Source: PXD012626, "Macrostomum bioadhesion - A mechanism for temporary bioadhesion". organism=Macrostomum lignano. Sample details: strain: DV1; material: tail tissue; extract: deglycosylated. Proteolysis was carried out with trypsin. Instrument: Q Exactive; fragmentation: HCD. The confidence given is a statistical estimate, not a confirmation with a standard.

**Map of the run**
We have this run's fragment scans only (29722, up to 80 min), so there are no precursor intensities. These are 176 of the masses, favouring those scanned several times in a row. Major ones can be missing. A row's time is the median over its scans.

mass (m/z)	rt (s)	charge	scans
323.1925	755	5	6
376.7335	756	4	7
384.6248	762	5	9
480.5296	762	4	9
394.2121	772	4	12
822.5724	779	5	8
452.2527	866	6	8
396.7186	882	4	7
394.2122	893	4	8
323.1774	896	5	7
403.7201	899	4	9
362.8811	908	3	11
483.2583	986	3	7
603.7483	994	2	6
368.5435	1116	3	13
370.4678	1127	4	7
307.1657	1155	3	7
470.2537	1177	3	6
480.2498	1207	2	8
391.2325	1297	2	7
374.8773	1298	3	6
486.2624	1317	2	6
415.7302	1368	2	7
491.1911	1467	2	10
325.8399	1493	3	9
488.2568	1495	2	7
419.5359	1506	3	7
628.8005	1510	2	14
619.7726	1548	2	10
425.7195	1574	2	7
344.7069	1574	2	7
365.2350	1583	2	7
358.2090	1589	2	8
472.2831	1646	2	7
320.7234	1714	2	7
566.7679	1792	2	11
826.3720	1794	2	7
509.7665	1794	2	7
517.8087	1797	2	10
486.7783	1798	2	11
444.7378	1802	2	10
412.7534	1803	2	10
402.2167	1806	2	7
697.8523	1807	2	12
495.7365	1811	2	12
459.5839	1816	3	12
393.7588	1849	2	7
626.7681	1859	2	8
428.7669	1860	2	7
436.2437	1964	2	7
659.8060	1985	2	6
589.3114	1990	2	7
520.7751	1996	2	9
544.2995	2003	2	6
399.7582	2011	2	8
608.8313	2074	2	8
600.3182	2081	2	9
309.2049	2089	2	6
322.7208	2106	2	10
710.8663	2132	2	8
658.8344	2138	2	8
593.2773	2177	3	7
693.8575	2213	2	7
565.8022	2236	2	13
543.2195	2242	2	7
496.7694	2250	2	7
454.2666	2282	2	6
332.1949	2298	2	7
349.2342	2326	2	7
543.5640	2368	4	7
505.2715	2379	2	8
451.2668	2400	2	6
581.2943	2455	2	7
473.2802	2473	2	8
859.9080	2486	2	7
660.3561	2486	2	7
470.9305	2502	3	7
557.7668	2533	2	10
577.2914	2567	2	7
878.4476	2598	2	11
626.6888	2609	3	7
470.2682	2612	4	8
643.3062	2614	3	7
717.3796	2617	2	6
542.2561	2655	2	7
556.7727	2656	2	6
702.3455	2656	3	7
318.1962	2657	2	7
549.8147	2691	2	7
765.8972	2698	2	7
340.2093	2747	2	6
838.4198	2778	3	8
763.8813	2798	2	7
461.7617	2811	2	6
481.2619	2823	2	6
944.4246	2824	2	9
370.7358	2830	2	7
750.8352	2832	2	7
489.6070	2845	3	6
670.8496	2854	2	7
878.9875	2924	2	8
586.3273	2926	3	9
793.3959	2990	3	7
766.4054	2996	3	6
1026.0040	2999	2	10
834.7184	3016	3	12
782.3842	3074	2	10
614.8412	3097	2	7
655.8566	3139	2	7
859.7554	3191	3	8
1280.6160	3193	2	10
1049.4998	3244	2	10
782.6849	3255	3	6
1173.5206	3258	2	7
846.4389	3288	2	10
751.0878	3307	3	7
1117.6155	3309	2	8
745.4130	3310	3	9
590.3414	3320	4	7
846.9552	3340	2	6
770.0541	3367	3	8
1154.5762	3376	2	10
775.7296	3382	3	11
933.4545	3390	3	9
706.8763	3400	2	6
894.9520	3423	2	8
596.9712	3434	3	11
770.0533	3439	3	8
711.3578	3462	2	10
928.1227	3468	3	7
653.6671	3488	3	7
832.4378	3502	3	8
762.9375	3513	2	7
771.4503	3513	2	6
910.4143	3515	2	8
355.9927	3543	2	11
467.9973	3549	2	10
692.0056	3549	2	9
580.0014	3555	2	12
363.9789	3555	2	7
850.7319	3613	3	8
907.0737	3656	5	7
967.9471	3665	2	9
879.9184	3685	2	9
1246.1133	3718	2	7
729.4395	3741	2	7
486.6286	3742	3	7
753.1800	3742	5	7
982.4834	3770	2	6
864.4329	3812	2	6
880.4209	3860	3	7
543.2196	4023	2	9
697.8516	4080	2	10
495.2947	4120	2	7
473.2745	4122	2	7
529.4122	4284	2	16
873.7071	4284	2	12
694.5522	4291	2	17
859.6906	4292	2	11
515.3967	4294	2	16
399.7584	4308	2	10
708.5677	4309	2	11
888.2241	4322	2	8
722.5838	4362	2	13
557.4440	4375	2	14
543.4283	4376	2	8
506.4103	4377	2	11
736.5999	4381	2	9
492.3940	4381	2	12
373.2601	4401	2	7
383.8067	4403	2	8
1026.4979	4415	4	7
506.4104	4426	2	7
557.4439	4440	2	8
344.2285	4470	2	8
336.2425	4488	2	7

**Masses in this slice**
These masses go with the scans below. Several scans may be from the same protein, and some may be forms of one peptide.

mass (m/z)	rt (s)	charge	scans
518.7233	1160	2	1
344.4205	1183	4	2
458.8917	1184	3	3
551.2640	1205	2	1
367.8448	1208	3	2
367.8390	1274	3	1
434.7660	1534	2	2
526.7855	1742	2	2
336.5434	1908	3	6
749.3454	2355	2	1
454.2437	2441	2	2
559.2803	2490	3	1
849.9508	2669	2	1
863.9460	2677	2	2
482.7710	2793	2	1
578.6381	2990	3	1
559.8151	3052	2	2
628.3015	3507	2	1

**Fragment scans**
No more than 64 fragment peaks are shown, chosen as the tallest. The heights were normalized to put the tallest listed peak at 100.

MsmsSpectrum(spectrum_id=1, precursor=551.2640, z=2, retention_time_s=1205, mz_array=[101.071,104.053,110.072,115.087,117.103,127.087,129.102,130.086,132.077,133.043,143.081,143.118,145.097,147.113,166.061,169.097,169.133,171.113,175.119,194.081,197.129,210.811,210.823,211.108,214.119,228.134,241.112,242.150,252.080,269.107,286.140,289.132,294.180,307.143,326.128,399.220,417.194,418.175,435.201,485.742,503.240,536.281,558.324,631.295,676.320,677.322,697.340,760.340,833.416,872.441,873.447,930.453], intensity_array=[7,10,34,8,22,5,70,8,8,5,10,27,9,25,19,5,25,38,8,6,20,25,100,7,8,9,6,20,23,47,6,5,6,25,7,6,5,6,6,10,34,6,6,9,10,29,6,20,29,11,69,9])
Interpretation: MHGEVLQC(+57.02)K (confidence 99%)
From: 60S ribosomal protein L18a (BOX15_Mlig017433g1, A0A267EK38)
Identified fragments:
imm(Q) 101.071
imm(M) 104.053
imm(H) 110.072
y1-H2O 129.102
y1-NH3 130.086
imm(C(cam)) 133.043
y1 147.113
a2 241.112
b2 269.107
int. GEV 286.140
y2-H2O 289.132
y2 307.143
b3 326.128
int. GEVL 399.220
y3-H2O 417.194
y3-NH3 418.175
y3 435.201
y8++ 485.742
y7 833.416

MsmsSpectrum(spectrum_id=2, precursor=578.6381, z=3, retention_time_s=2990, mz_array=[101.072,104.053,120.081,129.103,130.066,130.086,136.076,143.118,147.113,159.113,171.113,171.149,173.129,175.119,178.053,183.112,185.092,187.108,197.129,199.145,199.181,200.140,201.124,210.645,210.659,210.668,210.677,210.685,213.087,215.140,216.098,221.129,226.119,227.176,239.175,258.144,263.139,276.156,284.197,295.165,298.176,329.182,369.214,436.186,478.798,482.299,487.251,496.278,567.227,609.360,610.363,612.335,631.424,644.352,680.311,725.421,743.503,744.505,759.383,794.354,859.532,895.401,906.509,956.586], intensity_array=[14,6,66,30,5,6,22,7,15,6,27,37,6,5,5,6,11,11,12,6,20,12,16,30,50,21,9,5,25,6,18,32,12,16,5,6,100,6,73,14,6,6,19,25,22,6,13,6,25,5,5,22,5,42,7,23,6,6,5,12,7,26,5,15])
Interpretation: not identified

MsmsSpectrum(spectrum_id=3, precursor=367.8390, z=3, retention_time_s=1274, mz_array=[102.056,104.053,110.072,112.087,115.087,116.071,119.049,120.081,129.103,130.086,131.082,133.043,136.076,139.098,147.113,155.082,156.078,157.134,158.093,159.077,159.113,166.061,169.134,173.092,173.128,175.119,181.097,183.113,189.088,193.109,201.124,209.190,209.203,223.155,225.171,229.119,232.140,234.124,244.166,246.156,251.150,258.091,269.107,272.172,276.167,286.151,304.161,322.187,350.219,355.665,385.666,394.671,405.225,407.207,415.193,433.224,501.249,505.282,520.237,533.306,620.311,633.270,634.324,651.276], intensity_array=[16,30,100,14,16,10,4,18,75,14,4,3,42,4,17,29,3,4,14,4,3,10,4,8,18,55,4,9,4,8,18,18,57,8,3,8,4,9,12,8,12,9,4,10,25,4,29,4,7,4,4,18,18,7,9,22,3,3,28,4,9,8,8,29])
Interpretation: EALHMSEER (confidence 85%)
From: Cupin_8 domain-containing protein (A0A1I8HGB8)
Identified fragments:
a1 102.056
imm(M) 104.053
imm(H) 110.072
imm(R-NH3) 112.087
y1-NH3 158.093
a2 173.092
y1 175.119
y2-H2O 286.151
y2 304.161
int. ALH 322.187
y6-H2O++ 385.666
y6++ 394.671
y3-H2O 415.193
b4-H2O 433.224
y4 520.237
y5-H2O 633.270
y5 651.276

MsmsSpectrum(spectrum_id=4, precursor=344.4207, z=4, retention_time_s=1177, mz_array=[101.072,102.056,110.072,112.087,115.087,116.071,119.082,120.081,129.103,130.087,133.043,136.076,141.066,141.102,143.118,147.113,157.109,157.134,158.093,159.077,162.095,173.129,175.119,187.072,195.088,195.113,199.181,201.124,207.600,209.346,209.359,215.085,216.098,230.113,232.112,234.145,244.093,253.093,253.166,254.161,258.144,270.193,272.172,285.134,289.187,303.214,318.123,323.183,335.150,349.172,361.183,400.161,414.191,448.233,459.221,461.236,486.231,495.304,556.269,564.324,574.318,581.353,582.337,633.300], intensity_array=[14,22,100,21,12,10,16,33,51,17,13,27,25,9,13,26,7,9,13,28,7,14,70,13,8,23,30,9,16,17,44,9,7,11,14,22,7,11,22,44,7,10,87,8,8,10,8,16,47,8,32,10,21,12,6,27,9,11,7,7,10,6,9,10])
Interpretation: RPC(+57.02)VTQFHDSK (confidence 99%)
From: 60S ribosomal protein L18a (BOX15_Mlig017433g1, A0A267EK38)
Identified fragments:
imm(Q) 101.072
imm(H) 110.072
imm(R-NH3) 112.087
imm(F) 120.081
y1-H2O 129.103
y1-NH3 130.087
imm(C(cam)) 133.043
y1 147.113
b3++ 207.600
y2 234.145
b2 254.161
y3 349.172
int. FHD 400.161
b3 414.191
y4 486.231
y5 633.300

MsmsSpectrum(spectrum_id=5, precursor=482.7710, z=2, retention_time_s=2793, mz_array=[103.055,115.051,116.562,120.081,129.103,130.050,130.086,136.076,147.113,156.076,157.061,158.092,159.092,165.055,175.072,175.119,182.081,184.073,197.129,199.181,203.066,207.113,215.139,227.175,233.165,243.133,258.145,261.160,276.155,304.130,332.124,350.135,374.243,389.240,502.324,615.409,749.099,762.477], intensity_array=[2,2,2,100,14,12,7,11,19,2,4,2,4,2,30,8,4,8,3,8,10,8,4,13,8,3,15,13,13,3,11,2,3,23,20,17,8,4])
Interpretation: DSFLILEK (confidence 99%)
From: AAA domain-containing protein (A0A1I8GPP2)
Identified fragments:
imm(F) 120.081
y1-H2O 129.103
y1-NH3 130.086
y1 147.113
a2 175.072
int. LI-CO 199.181
b2 203.066
int. LE-CO 215.139
int. LI 227.175
int. FL-CO 233.165
int. LE 243.133
y2-H2O 258.145
int. FL 261.160
y2 276.155
b3-H2O 332.124
b3 350.135
int. FLI 374.243
y3 389.240
y4 502.324
y5 615.409
y6 762.477

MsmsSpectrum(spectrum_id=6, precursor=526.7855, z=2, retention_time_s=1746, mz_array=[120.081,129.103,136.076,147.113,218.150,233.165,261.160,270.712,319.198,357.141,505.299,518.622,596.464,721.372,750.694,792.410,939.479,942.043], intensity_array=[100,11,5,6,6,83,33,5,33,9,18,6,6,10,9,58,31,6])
Interpretation: IFATDSVTAK (confidence 99%)
From: 60S ribosomal protein L18a (BOX15_Mlig017433g1, A0A267EK38)
Identified fragments:
imm(F) 120.081
y1-H2O 129.103
y1 147.113
y2 218.150
a2 233.165
b2 261.160
y3 319.198
y5 505.299
y7 721.372
y8 792.410
y9 939.479

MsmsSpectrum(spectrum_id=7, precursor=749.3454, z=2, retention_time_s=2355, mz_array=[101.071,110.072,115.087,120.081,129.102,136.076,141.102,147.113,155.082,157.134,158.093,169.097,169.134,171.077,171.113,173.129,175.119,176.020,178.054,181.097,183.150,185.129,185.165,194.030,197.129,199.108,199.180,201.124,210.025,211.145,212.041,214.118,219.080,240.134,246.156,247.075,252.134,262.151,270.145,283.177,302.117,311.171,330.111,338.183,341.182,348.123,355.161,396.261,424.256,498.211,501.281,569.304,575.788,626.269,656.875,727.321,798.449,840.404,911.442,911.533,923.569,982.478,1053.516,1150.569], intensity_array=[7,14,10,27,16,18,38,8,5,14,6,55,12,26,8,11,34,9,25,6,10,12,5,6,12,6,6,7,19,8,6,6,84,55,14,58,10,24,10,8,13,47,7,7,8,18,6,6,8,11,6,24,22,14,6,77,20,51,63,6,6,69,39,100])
Interpretation: DMTPAAAITQC(+57.02)YR (confidence 99%)
From: 60S ribosomal protein L18a (BOX15_Mlig017433g1, A0A267EK38)
Identified fragments:
imm(Q) 101.071
imm(Y) 136.076
int. PA-CO 141.102
int. AI-CO 157.134
y1-NH3 158.093
int. PA 169.097
int. TP-CO 171.113
y1 175.119
int. TP-H2O 181.097
int. AI 185.129
int. TP 199.108
int. AAA 214.118
a2 219.080
int. PAA 240.134
b2 247.075
int. TPA-H2O 252.134
int. TPA 270.145
int. PAAA 311.171
b3-H2O 330.111
y2 338.183
int. TPAA 341.182
b3 348.123
int. PAAAI 424.256
y3 498.211
y10++ 575.788
y4 626.269
y5 727.321
y6 840.404
y7 911.442
y8 982.478
y9 1053.516
y10 1150.569

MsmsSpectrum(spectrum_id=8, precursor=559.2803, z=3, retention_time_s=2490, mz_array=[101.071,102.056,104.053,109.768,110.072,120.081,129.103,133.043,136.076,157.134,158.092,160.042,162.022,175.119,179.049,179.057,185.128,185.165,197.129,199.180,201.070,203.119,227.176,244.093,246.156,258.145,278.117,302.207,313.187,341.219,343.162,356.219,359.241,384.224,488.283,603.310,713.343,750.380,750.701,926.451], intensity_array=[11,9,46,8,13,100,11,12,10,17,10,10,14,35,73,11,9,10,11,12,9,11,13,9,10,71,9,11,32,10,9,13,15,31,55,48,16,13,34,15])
Interpretation: MNVRPDVNFDELAR (confidence 99%)
From: AAA domain-containing protein (A0A1I8GPP2)
Identified fragments:
imm(E) 102.056
imm(M) 104.053
imm(F) 120.081
int. LA-CO 157.134
y1-NH3 158.092
y1 175.119
int. LA 185.128
y2 246.156
y3 359.241
y4 488.283
y5 603.310
b6 713.343
y6 750.380
b8 926.451

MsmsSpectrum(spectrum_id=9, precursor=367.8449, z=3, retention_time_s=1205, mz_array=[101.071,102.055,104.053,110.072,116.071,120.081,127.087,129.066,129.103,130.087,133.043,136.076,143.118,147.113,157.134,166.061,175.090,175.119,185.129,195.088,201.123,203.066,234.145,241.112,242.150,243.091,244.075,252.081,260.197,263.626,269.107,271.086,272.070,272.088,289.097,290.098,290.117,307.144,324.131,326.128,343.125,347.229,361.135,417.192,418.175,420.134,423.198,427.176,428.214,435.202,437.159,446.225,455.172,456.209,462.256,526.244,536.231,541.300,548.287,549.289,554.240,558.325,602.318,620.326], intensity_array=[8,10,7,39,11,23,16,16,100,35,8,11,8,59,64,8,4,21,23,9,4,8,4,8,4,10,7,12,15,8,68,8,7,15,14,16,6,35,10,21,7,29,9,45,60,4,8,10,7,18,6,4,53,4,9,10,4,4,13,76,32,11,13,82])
The same neutral mass as scan 1, in a different charge state and at about the same time. Shared peaks include scan 1's b2, b3, y1, y2 and y3.
Interpretation: MHGEVLQC(+57.02)K (confidence 99%)
From: 60S ribosomal protein L18a (BOX15_Mlig017433g1, A0A267EK38)
Identified fragments:
imm(Q) 101.071
imm(E) 102.055
imm(M) 104.053
imm(H) 110.072
y1-H2O 129.103
y1-NH3 130.087
imm(C(cam)) 133.043
y1 147.113
a2 241.112
b2 269.107
y2-NH3 290.117
y2 307.144
int. HGE 324.131
b3 326.128
y3-H2O 417.192
y3-NH3 418.175
int. HGEV 423.198
a4 427.176
y3 435.202
b4-H2O 437.159
b4 455.172
a5 526.244
b5-H2O 536.231
y4 548.287
b5 554.240

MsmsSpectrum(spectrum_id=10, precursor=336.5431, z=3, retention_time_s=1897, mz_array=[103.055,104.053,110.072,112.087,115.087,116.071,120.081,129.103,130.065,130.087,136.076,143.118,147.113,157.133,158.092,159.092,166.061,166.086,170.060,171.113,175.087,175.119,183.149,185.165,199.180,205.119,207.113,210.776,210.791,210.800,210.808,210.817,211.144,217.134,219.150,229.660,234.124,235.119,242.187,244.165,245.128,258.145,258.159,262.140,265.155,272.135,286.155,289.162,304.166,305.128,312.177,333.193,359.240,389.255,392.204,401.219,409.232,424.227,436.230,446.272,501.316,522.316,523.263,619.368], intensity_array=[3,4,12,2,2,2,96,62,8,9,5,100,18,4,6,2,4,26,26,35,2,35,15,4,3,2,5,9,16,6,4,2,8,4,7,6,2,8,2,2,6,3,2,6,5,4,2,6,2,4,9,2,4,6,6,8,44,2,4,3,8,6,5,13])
Interpretation: LKFPLPHR (confidence 98%)
From: 60S ribosomal protein L18a (BOX15_Mlig017433g1, A0A267EK38)
Identified fragments:
imm(H) 110.072
imm(R-NH3) 112.087
imm(F) 120.081
y1-NH3 158.092
y1 175.119
y3++ 205.119
b2 242.187
y2 312.177
b3 389.255
y3-NH3 392.204
y3 409.232
y4 522.316
y5 619.368

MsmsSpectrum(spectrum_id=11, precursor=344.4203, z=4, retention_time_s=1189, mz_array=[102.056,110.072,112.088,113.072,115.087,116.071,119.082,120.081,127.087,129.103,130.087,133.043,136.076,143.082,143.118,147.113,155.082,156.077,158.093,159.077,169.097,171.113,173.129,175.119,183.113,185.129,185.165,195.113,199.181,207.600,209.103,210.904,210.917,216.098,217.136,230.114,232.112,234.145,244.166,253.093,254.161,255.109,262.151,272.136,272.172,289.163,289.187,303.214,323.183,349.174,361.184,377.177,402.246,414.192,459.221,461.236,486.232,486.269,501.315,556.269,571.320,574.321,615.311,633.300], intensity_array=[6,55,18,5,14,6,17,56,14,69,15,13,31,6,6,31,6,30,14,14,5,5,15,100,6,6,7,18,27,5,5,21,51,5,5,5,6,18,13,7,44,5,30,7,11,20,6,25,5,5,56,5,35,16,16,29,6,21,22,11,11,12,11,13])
Same precursor as scan 4 and at about the same time. Shared peaks include scan 4's b2, b3, b3++, y1, y2, y3, y4 and y5.
Interpretation: RPC(+57.02)VTQFHDSK (confidence 99%)
From: 60S ribosomal protein L18a (BOX15_Mlig017433g1, A0A267EK38)
Identified fragments:
imm(H) 110.072
imm(R-NH3) 112.088
imm(F) 120.081
y1-H2O 129.103
y1-NH3 130.087
imm(C(cam)) 133.043
y1 147.113
b3++ 207.600
y2 234.145
b2 254.161
y3 349.174
b3 414.192
y4 486.232
y5 633.300

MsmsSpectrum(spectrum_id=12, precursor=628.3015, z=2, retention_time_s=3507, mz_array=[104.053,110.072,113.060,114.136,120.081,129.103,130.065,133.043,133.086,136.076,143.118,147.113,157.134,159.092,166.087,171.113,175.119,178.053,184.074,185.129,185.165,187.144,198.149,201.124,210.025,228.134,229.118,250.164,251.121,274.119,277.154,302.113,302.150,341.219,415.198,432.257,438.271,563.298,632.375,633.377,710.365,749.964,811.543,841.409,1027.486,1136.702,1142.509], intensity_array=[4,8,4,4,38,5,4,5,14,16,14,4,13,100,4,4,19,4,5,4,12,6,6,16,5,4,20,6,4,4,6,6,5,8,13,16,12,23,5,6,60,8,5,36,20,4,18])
Interpretation: IDWMFMGISR (confidence 99%)
From: Cupin_8 domain-containing protein (A0A1I8HGB8)
Identified fragments:
imm(M) 104.053
imm(F) 120.081
int. GI-CO 143.118
imm(W) 159.092
int. GI 171.113
y1 175.119
a2 201.124
b2 229.118
int. DW-CO 274.119
int. DW 302.113
b3 415.198
y4 432.257
y5 563.298
y6 710.365
y7 841.409
y8 1027.486
y9 1142.509

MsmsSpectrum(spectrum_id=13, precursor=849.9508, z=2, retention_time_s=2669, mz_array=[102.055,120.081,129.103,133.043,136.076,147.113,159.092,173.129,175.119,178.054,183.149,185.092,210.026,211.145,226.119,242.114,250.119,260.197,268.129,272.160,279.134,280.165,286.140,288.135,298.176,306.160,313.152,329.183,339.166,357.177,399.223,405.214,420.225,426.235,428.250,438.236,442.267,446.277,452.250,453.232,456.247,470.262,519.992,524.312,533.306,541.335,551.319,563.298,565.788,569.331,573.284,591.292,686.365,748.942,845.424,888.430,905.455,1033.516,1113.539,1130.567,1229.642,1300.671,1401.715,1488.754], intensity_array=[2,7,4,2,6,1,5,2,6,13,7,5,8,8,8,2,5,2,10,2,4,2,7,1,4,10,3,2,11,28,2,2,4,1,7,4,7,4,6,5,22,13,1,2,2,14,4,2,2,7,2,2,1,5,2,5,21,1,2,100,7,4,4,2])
Interpretation: LPSTAVPQPPLYEMR (confidence 99%)
From: a variant or close relative of 60S ribosomal protein L18a (BOX15_Mlig017433g1, A0A267EK38)
Identified fragments:
imm(E) 102.055
imm(Y) 136.076
y1 175.119
a2 183.149
int. PS 185.092
b2 211.145
int. PQ 226.119
int. PST-H2O 268.129
int. TAV 272.160
b3-H2O 280.165
int. PST 286.140
b3 298.176
y2 306.160
int. PSTA 357.177
b4 399.223
int. PQPP 420.225
a5 442.267
b5-H2O 452.250
y7++ 453.232
int. PSTAV 456.247
b5 470.262
int. PQPPL 533.306
a6 541.335
b6-H2O 551.319
y9++ 565.788
b6 569.331
y7-NH3 888.430
y7 905.455
y8 1033.516
y9-NH3 1113.539
y9 1130.567
y10 1229.642
y11 1300.671
y12 1401.715
y13 1488.754

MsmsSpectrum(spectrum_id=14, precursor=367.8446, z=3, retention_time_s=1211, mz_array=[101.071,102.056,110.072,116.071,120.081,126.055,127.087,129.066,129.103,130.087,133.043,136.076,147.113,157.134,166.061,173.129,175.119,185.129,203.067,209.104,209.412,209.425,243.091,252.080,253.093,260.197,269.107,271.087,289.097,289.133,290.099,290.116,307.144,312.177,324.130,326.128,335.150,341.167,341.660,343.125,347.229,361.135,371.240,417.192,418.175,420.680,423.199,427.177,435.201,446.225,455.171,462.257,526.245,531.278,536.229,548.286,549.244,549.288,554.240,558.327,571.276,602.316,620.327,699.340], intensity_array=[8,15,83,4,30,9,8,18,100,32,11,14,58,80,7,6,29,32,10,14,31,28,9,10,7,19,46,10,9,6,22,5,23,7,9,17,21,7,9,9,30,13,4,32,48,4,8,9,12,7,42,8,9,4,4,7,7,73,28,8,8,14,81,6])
The same precursor as scan 9 and at about the same time. The peaks in common include that scan's b2, b3, b4, b5, y1, y2, y3 and y4.
Interpretation: MHGEVLQC(+57.02)K (confidence 99%)
From: 60S ribosomal protein L18a (BOX15_Mlig017433g1, A0A267EK38)
Identified fragments:
imm(Q) 101.071
imm(E) 102.056
imm(H) 110.072
y1-H2O 129.103
y1-NH3 130.087
imm(C(cam)) 133.043
y1 147.113
b2 269.107
y2-H2O 289.133
y2-NH3 290.116
y2 307.144
int. HGE 324.130
b3 326.128
y3-H2O 417.192
y3-NH3 418.175
int. HGEV 423.199
a4 427.177
y3 435.201
b4 455.171
a5 526.245
b5-H2O 536.229
y4 548.286
b5 554.240

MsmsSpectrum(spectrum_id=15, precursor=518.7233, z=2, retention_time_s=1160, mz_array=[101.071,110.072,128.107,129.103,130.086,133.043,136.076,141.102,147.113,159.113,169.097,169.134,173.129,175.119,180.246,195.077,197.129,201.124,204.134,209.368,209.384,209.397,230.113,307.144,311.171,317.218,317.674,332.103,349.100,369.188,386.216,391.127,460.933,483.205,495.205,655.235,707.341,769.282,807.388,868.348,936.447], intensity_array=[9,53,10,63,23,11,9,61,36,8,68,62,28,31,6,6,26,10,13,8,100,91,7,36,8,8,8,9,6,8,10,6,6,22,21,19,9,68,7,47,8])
Interpretation: APVNC(+57.02)GMC(+57.02)K (confidence 99%)
From: Cupin_8 domain-containing protein (A0A1I8HGB8)
Identified fragments:
y1-H2O 129.103
y1-NH3 130.086
imm(C(cam)) 133.043
a2 141.102
y1 147.113
b2 169.097
y2 307.144
int. PVN 311.171
int. NC(+57.02)G 332.103
int. C(+57.02)GM 349.100
y8++ 483.205
y4 495.205
y5 655.235
y6 769.282
y7 868.348

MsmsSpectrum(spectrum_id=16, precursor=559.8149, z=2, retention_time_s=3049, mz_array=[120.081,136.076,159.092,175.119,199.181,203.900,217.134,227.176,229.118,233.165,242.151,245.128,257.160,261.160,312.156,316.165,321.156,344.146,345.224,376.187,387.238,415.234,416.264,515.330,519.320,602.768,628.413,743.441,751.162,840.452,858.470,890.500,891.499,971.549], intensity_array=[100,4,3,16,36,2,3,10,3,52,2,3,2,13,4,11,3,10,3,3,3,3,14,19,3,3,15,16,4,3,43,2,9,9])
Interpretation: FLDDLVAAVR (confidence 99%)
From: Cupin_8 domain-containing protein (A0A1I8HGB8)
Identified fragments:
imm(F) 120.081
y1 175.119
int. LD 229.118
a2 233.165
int. VAA 242.151
y2-NH3 257.160
b2 261.160
int. LDD 344.146
y3 345.224
b3 376.187
y4 416.264
y5 515.330
y6 628.413
y7 743.441
y8-H2O 840.452
y8 858.470
y9 971.549

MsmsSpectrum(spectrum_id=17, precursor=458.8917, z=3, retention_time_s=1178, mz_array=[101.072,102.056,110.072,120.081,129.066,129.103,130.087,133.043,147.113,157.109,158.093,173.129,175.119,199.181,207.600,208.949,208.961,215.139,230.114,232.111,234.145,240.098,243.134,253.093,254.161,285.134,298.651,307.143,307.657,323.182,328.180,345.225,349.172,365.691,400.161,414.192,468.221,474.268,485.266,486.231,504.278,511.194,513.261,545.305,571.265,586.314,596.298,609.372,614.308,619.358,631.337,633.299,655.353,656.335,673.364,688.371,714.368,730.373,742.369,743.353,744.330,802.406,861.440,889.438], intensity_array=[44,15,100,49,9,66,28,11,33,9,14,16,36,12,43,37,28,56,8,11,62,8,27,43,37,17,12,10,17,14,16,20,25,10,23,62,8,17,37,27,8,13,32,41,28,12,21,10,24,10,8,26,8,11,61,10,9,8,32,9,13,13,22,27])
The same neutral mass as scan 4, at another charge and at about the same time. Recurring here: that scan's b2, b3, b3++, y1, y2, y3, y4 and y5.
Interpretation: RPC(+57.02)VTQFHDSK (confidence 99%)
From: 60S ribosomal protein L18a (BOX15_Mlig017433g1, A0A267EK38)
Identified fragments:
imm(Q) 101.072
imm(H) 110.072
imm(F) 120.081
y1-H2O 129.103
y1-NH3 130.087
imm(C(cam)) 133.043
y1 147.113
b3++ 207.600
int. TQ 230.114
y2 234.145
int. HD 253.093
b2 254.161
int. FH 285.134
b5-H2O++ 298.651
b5++ 307.657
y3 349.172
int. FHD 400.161
b3 414.192
y4-H2O 468.221
a4 485.266
y4 486.231
b4 513.261
b9++ 571.265
a5 586.314
b5-H2O 596.298
b5 614.308
y5 633.299
a6 714.368
b6 742.369
y6-H2O 743.353
y6-NH3 744.330
a7 861.440
b7 889.438

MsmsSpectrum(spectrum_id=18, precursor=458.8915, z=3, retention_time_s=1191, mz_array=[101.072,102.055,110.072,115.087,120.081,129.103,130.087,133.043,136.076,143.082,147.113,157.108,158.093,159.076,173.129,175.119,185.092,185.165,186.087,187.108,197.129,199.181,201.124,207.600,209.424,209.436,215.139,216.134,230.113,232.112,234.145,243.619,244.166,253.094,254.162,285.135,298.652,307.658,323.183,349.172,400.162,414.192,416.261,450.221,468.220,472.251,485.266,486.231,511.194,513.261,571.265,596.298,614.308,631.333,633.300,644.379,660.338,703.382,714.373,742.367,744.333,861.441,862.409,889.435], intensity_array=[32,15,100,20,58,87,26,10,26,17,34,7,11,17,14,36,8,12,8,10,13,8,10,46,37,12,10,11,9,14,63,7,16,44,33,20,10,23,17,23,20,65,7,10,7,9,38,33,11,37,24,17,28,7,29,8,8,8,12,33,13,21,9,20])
The same neutral mass as scan 11, in a different charge state and at about the same time. Shared peaks include that scan's b2, b3, b3++, y1, y2, y3, y4 and y5.
Interpretation: RPC(+57.02)VTQFHDSK (confidence 99%)
From: 60S ribosomal protein L18a (BOX15_Mlig017433g1, A0A267EK38)
Identified fragments:
imm(Q) 101.072
imm(H) 110.072
imm(F) 120.081
y1-H2O 129.103
y1-NH3 130.087
imm(C(cam)) 133.043
y1 147.113
int. VT-CO 173.129
int. VT 201.124
b3++ 207.600
y2-H2O 216.134
int. TQ 230.113
y2 234.145
y4++ 243.619
int. HD 253.094
b2 254.162
int. FH 285.135
b5-H2O++ 298.652
b5++ 307.658
y3 349.172
int. FHD 400.162
b3 414.192
y4-H2O 468.220
a4 485.266
y4 486.231
b4 513.261
b9++ 571.265
b5-H2O 596.298
b5 614.308
y5 633.300
a6 714.373
b6 742.367
y6-NH3 744.333
a7 861.441
y7 862.409
b7 889.435

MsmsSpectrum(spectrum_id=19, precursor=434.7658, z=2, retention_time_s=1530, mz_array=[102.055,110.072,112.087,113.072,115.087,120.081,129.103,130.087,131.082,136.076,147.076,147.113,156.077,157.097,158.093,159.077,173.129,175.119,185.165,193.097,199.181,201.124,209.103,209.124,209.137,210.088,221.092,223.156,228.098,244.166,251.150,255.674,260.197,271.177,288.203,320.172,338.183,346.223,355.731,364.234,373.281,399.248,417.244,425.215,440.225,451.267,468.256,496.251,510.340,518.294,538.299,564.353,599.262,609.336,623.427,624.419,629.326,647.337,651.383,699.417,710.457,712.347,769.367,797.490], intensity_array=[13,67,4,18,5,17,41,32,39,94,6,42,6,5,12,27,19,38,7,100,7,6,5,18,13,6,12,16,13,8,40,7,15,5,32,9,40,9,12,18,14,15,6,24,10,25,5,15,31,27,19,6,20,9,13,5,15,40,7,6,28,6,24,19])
Interpretation: ASSIHILK (confidence 99%)
From: 60S ribosomal protein L18a (BOX15_Mlig017433g1, A0A267EK38)
Identified fragments:
imm(H) 110.072
y1-H2O 129.103
y1-NH3 130.087
a2 131.082
y1 147.113
b2 159.077
b3-H2O 228.098
y4++ 255.674
y2 260.197
int. SIH-H2O 320.172
int. SIH 338.183
y6++ 355.731
int. IHI 364.234
y3 373.281
y7++ 399.248
int. SSIH 425.215
int. SIHI 451.267
a5 468.256
b5 496.251
y4 510.340
b6 609.336
y5 623.427
y6 710.457
y7 797.490

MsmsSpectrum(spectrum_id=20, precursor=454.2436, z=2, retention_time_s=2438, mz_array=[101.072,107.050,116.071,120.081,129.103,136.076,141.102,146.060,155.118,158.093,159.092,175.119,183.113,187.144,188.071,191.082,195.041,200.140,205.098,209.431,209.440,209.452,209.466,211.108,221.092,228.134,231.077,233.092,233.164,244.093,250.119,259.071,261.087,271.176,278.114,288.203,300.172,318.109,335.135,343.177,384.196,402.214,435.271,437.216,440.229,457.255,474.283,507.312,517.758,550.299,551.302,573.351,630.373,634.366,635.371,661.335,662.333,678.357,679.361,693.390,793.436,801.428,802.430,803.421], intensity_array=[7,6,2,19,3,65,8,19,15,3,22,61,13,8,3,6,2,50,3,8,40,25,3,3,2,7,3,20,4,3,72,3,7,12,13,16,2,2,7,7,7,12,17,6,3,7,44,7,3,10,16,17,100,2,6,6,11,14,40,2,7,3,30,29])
Interpretation: NYGVWLR (confidence 99%)
From: 60S ribosomal protein L18a (BOX15_Mlig017433g1, A0A267EK38)
Identified fragments:
imm(Y) 136.076
y1-NH3 158.093
imm(W) 159.092
y1 175.119
int. YG 221.092
a2 250.119
b2-NH3 261.087
y2-NH3 271.176
b2 278.114
y2 288.203
int. WL 300.172
b3-NH3 318.109
b3 335.135
int. GVW 343.177
y3-NH3 457.255
y3 474.283
y4 573.351
y5 630.373
y6 793.436

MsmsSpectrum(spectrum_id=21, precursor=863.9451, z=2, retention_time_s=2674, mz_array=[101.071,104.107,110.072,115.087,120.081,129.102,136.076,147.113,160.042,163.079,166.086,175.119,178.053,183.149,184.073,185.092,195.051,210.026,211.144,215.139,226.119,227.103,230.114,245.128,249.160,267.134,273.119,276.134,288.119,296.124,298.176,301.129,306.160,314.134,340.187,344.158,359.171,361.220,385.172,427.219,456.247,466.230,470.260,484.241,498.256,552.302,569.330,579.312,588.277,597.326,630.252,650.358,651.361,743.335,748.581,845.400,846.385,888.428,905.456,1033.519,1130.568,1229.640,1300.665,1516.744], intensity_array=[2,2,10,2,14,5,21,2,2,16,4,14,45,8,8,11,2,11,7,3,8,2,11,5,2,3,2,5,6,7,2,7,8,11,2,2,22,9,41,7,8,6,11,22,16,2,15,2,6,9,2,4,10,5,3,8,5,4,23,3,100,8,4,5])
Interpretation: LPSEAVPQPPLYEMR (confidence 99%)
From: 60S ribosomal protein L18a (BOX15_Mlig017433g1, A0A267EK38)
Identified fragments:
imm(Q) 101.071
imm(Y) 136.076
y1 175.119
a2 183.149
b2 211.144
int. SEA 288.119
int. PSE-H2O 296.124
b3 298.176
y2 306.160
int. PSE 314.134
int. PSEA 385.172
b4 427.219
a5 470.260
int. PSEAV 484.241
b5 498.256
a6 569.330
b6-H2O 579.312
b6 597.326
y7-NH3 888.428
y7 905.456
y8 1033.519
y9 1130.568
y10 1229.640
y11 1300.665
y13 1516.744

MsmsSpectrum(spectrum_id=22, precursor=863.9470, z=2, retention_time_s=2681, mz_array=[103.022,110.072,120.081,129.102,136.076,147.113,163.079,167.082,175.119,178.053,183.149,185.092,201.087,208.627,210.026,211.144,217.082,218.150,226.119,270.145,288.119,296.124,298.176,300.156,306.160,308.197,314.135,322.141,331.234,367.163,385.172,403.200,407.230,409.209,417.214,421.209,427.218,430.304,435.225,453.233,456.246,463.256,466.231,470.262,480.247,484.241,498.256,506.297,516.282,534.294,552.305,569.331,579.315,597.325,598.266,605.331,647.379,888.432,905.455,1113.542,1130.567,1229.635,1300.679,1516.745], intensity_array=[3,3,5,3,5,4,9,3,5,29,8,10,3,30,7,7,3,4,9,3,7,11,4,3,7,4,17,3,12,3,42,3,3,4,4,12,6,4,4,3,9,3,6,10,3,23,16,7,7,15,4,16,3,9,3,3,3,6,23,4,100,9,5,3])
Same precursor as scan 21 and at about the same time. Recurring here: scan 21's b6, y1, y2, y7, y9, y10, y11 and y13.
Interpretation: LPSEAVPQPPLYEMR (confidence 99%)
From: 60S ribosomal protein L18a (BOX15_Mlig017433g1, A0A267EK38)
Identified fragments:
imm(Y) 136.076
y1 175.119
a2 183.149
b2 211.144
int. SEA 288.119
int. PSE-H2O 296.124
b3 298.176
int. EAV 300.156
y2 306.160
int. PPL 308.197
int. PSE 314.135
int. PSEA 385.172
b4-H2O 409.209
b4 427.218
y7++ 453.233
a5 470.262
b5-H2O 480.247
int. PSEAV 484.241
b5 498.256
a6 569.331
b6-H2O 579.315
b6 597.325
y4 598.266
y7-NH3 888.432
y7 905.455
y9-NH3 1113.542
y9 1130.567
y10 1229.635
y11 1300.679
y13 1516.745

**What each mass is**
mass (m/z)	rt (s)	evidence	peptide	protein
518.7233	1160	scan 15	APVNC(+57.02)GMC(+57.02)K	Cupin_8 domain-containing protein (A0A1I8HGB8)
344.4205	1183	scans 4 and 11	RPC(+57.02)VTQFHDSK	60S ribosomal protein L18a (A0A267EK38)
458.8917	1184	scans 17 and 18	RPC(+57.02)VTQFHDSK	60S ribosomal protein L18a (A0A267EK38)
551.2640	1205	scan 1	MHGEVLQC(+57.02)K	60S ribosomal protein L18a (A0A267EK38)
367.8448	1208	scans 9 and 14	MHGEVLQC(+57.02)K	60S ribosomal protein L18a (A0A267EK38)
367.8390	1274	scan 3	EALHMSEER	Cupin_8 domain-containing protein (A0A1I8HGB8)
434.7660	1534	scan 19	ASSIHILK	60S ribosomal protein L18a (A0A267EK38)
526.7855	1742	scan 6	IFATDSVTAK	60S ribosomal protein L18a (A0A267EK38)
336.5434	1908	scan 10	LKFPLPHR	60S ribosomal protein L18a (A0A267EK38)
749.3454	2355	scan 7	DMTPAAAITQC(+57.02)YR	60S ribosomal protein L18a (A0A267EK38)
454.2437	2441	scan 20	NYGVWLR	60S ribosomal protein L18a (A0A267EK38)
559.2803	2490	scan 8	MNVRPDVNFDELAR	AAA domain-containing protein (A0A1I8GPP2)
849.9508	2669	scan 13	LPSTAVPQPPLYEMR	a variant or close relative of 60S ribosomal protein L18a (A0A267EK38)
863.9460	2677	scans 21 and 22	LPSEAVPQPPLYEMR	60S ribosomal protein L18a (A0A267EK38)
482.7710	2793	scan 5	DSFLILEK	AAA domain-containing protein (A0A1I8GPP2)
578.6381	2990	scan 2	unlabelled	-
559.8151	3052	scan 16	FLDDLVAAVR	Cupin_8 domain-containing protein (A0A1I8HGB8)
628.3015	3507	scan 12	IDWMFMGISR	Cupin_8 domain-containing protein (A0A1I8HGB8)

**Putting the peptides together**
- Scans 1, 4, 6, 7, 9, 10, 11, 13, 14, 17, 18, 19, 20, 21 and 22: 9 peptides of 60S ribosomal protein L18a (BOX15_Mlig017433g1, A0A267EK38) or of its close relatives.
- Scans 3, 12, 15 and 16: 4 peptides of Cupin_8 domain-containing protein (A0A1I8HGB8). These scans cover residues 13-22, 138-146, 225-233 and 272-281 of its 358 residues.
- Scans 5 and 8: 2 peptides of AAA domain-containing protein (A0A1I8GPP2). These scans cover residues 146-153 and 363-376 of its 429 residues.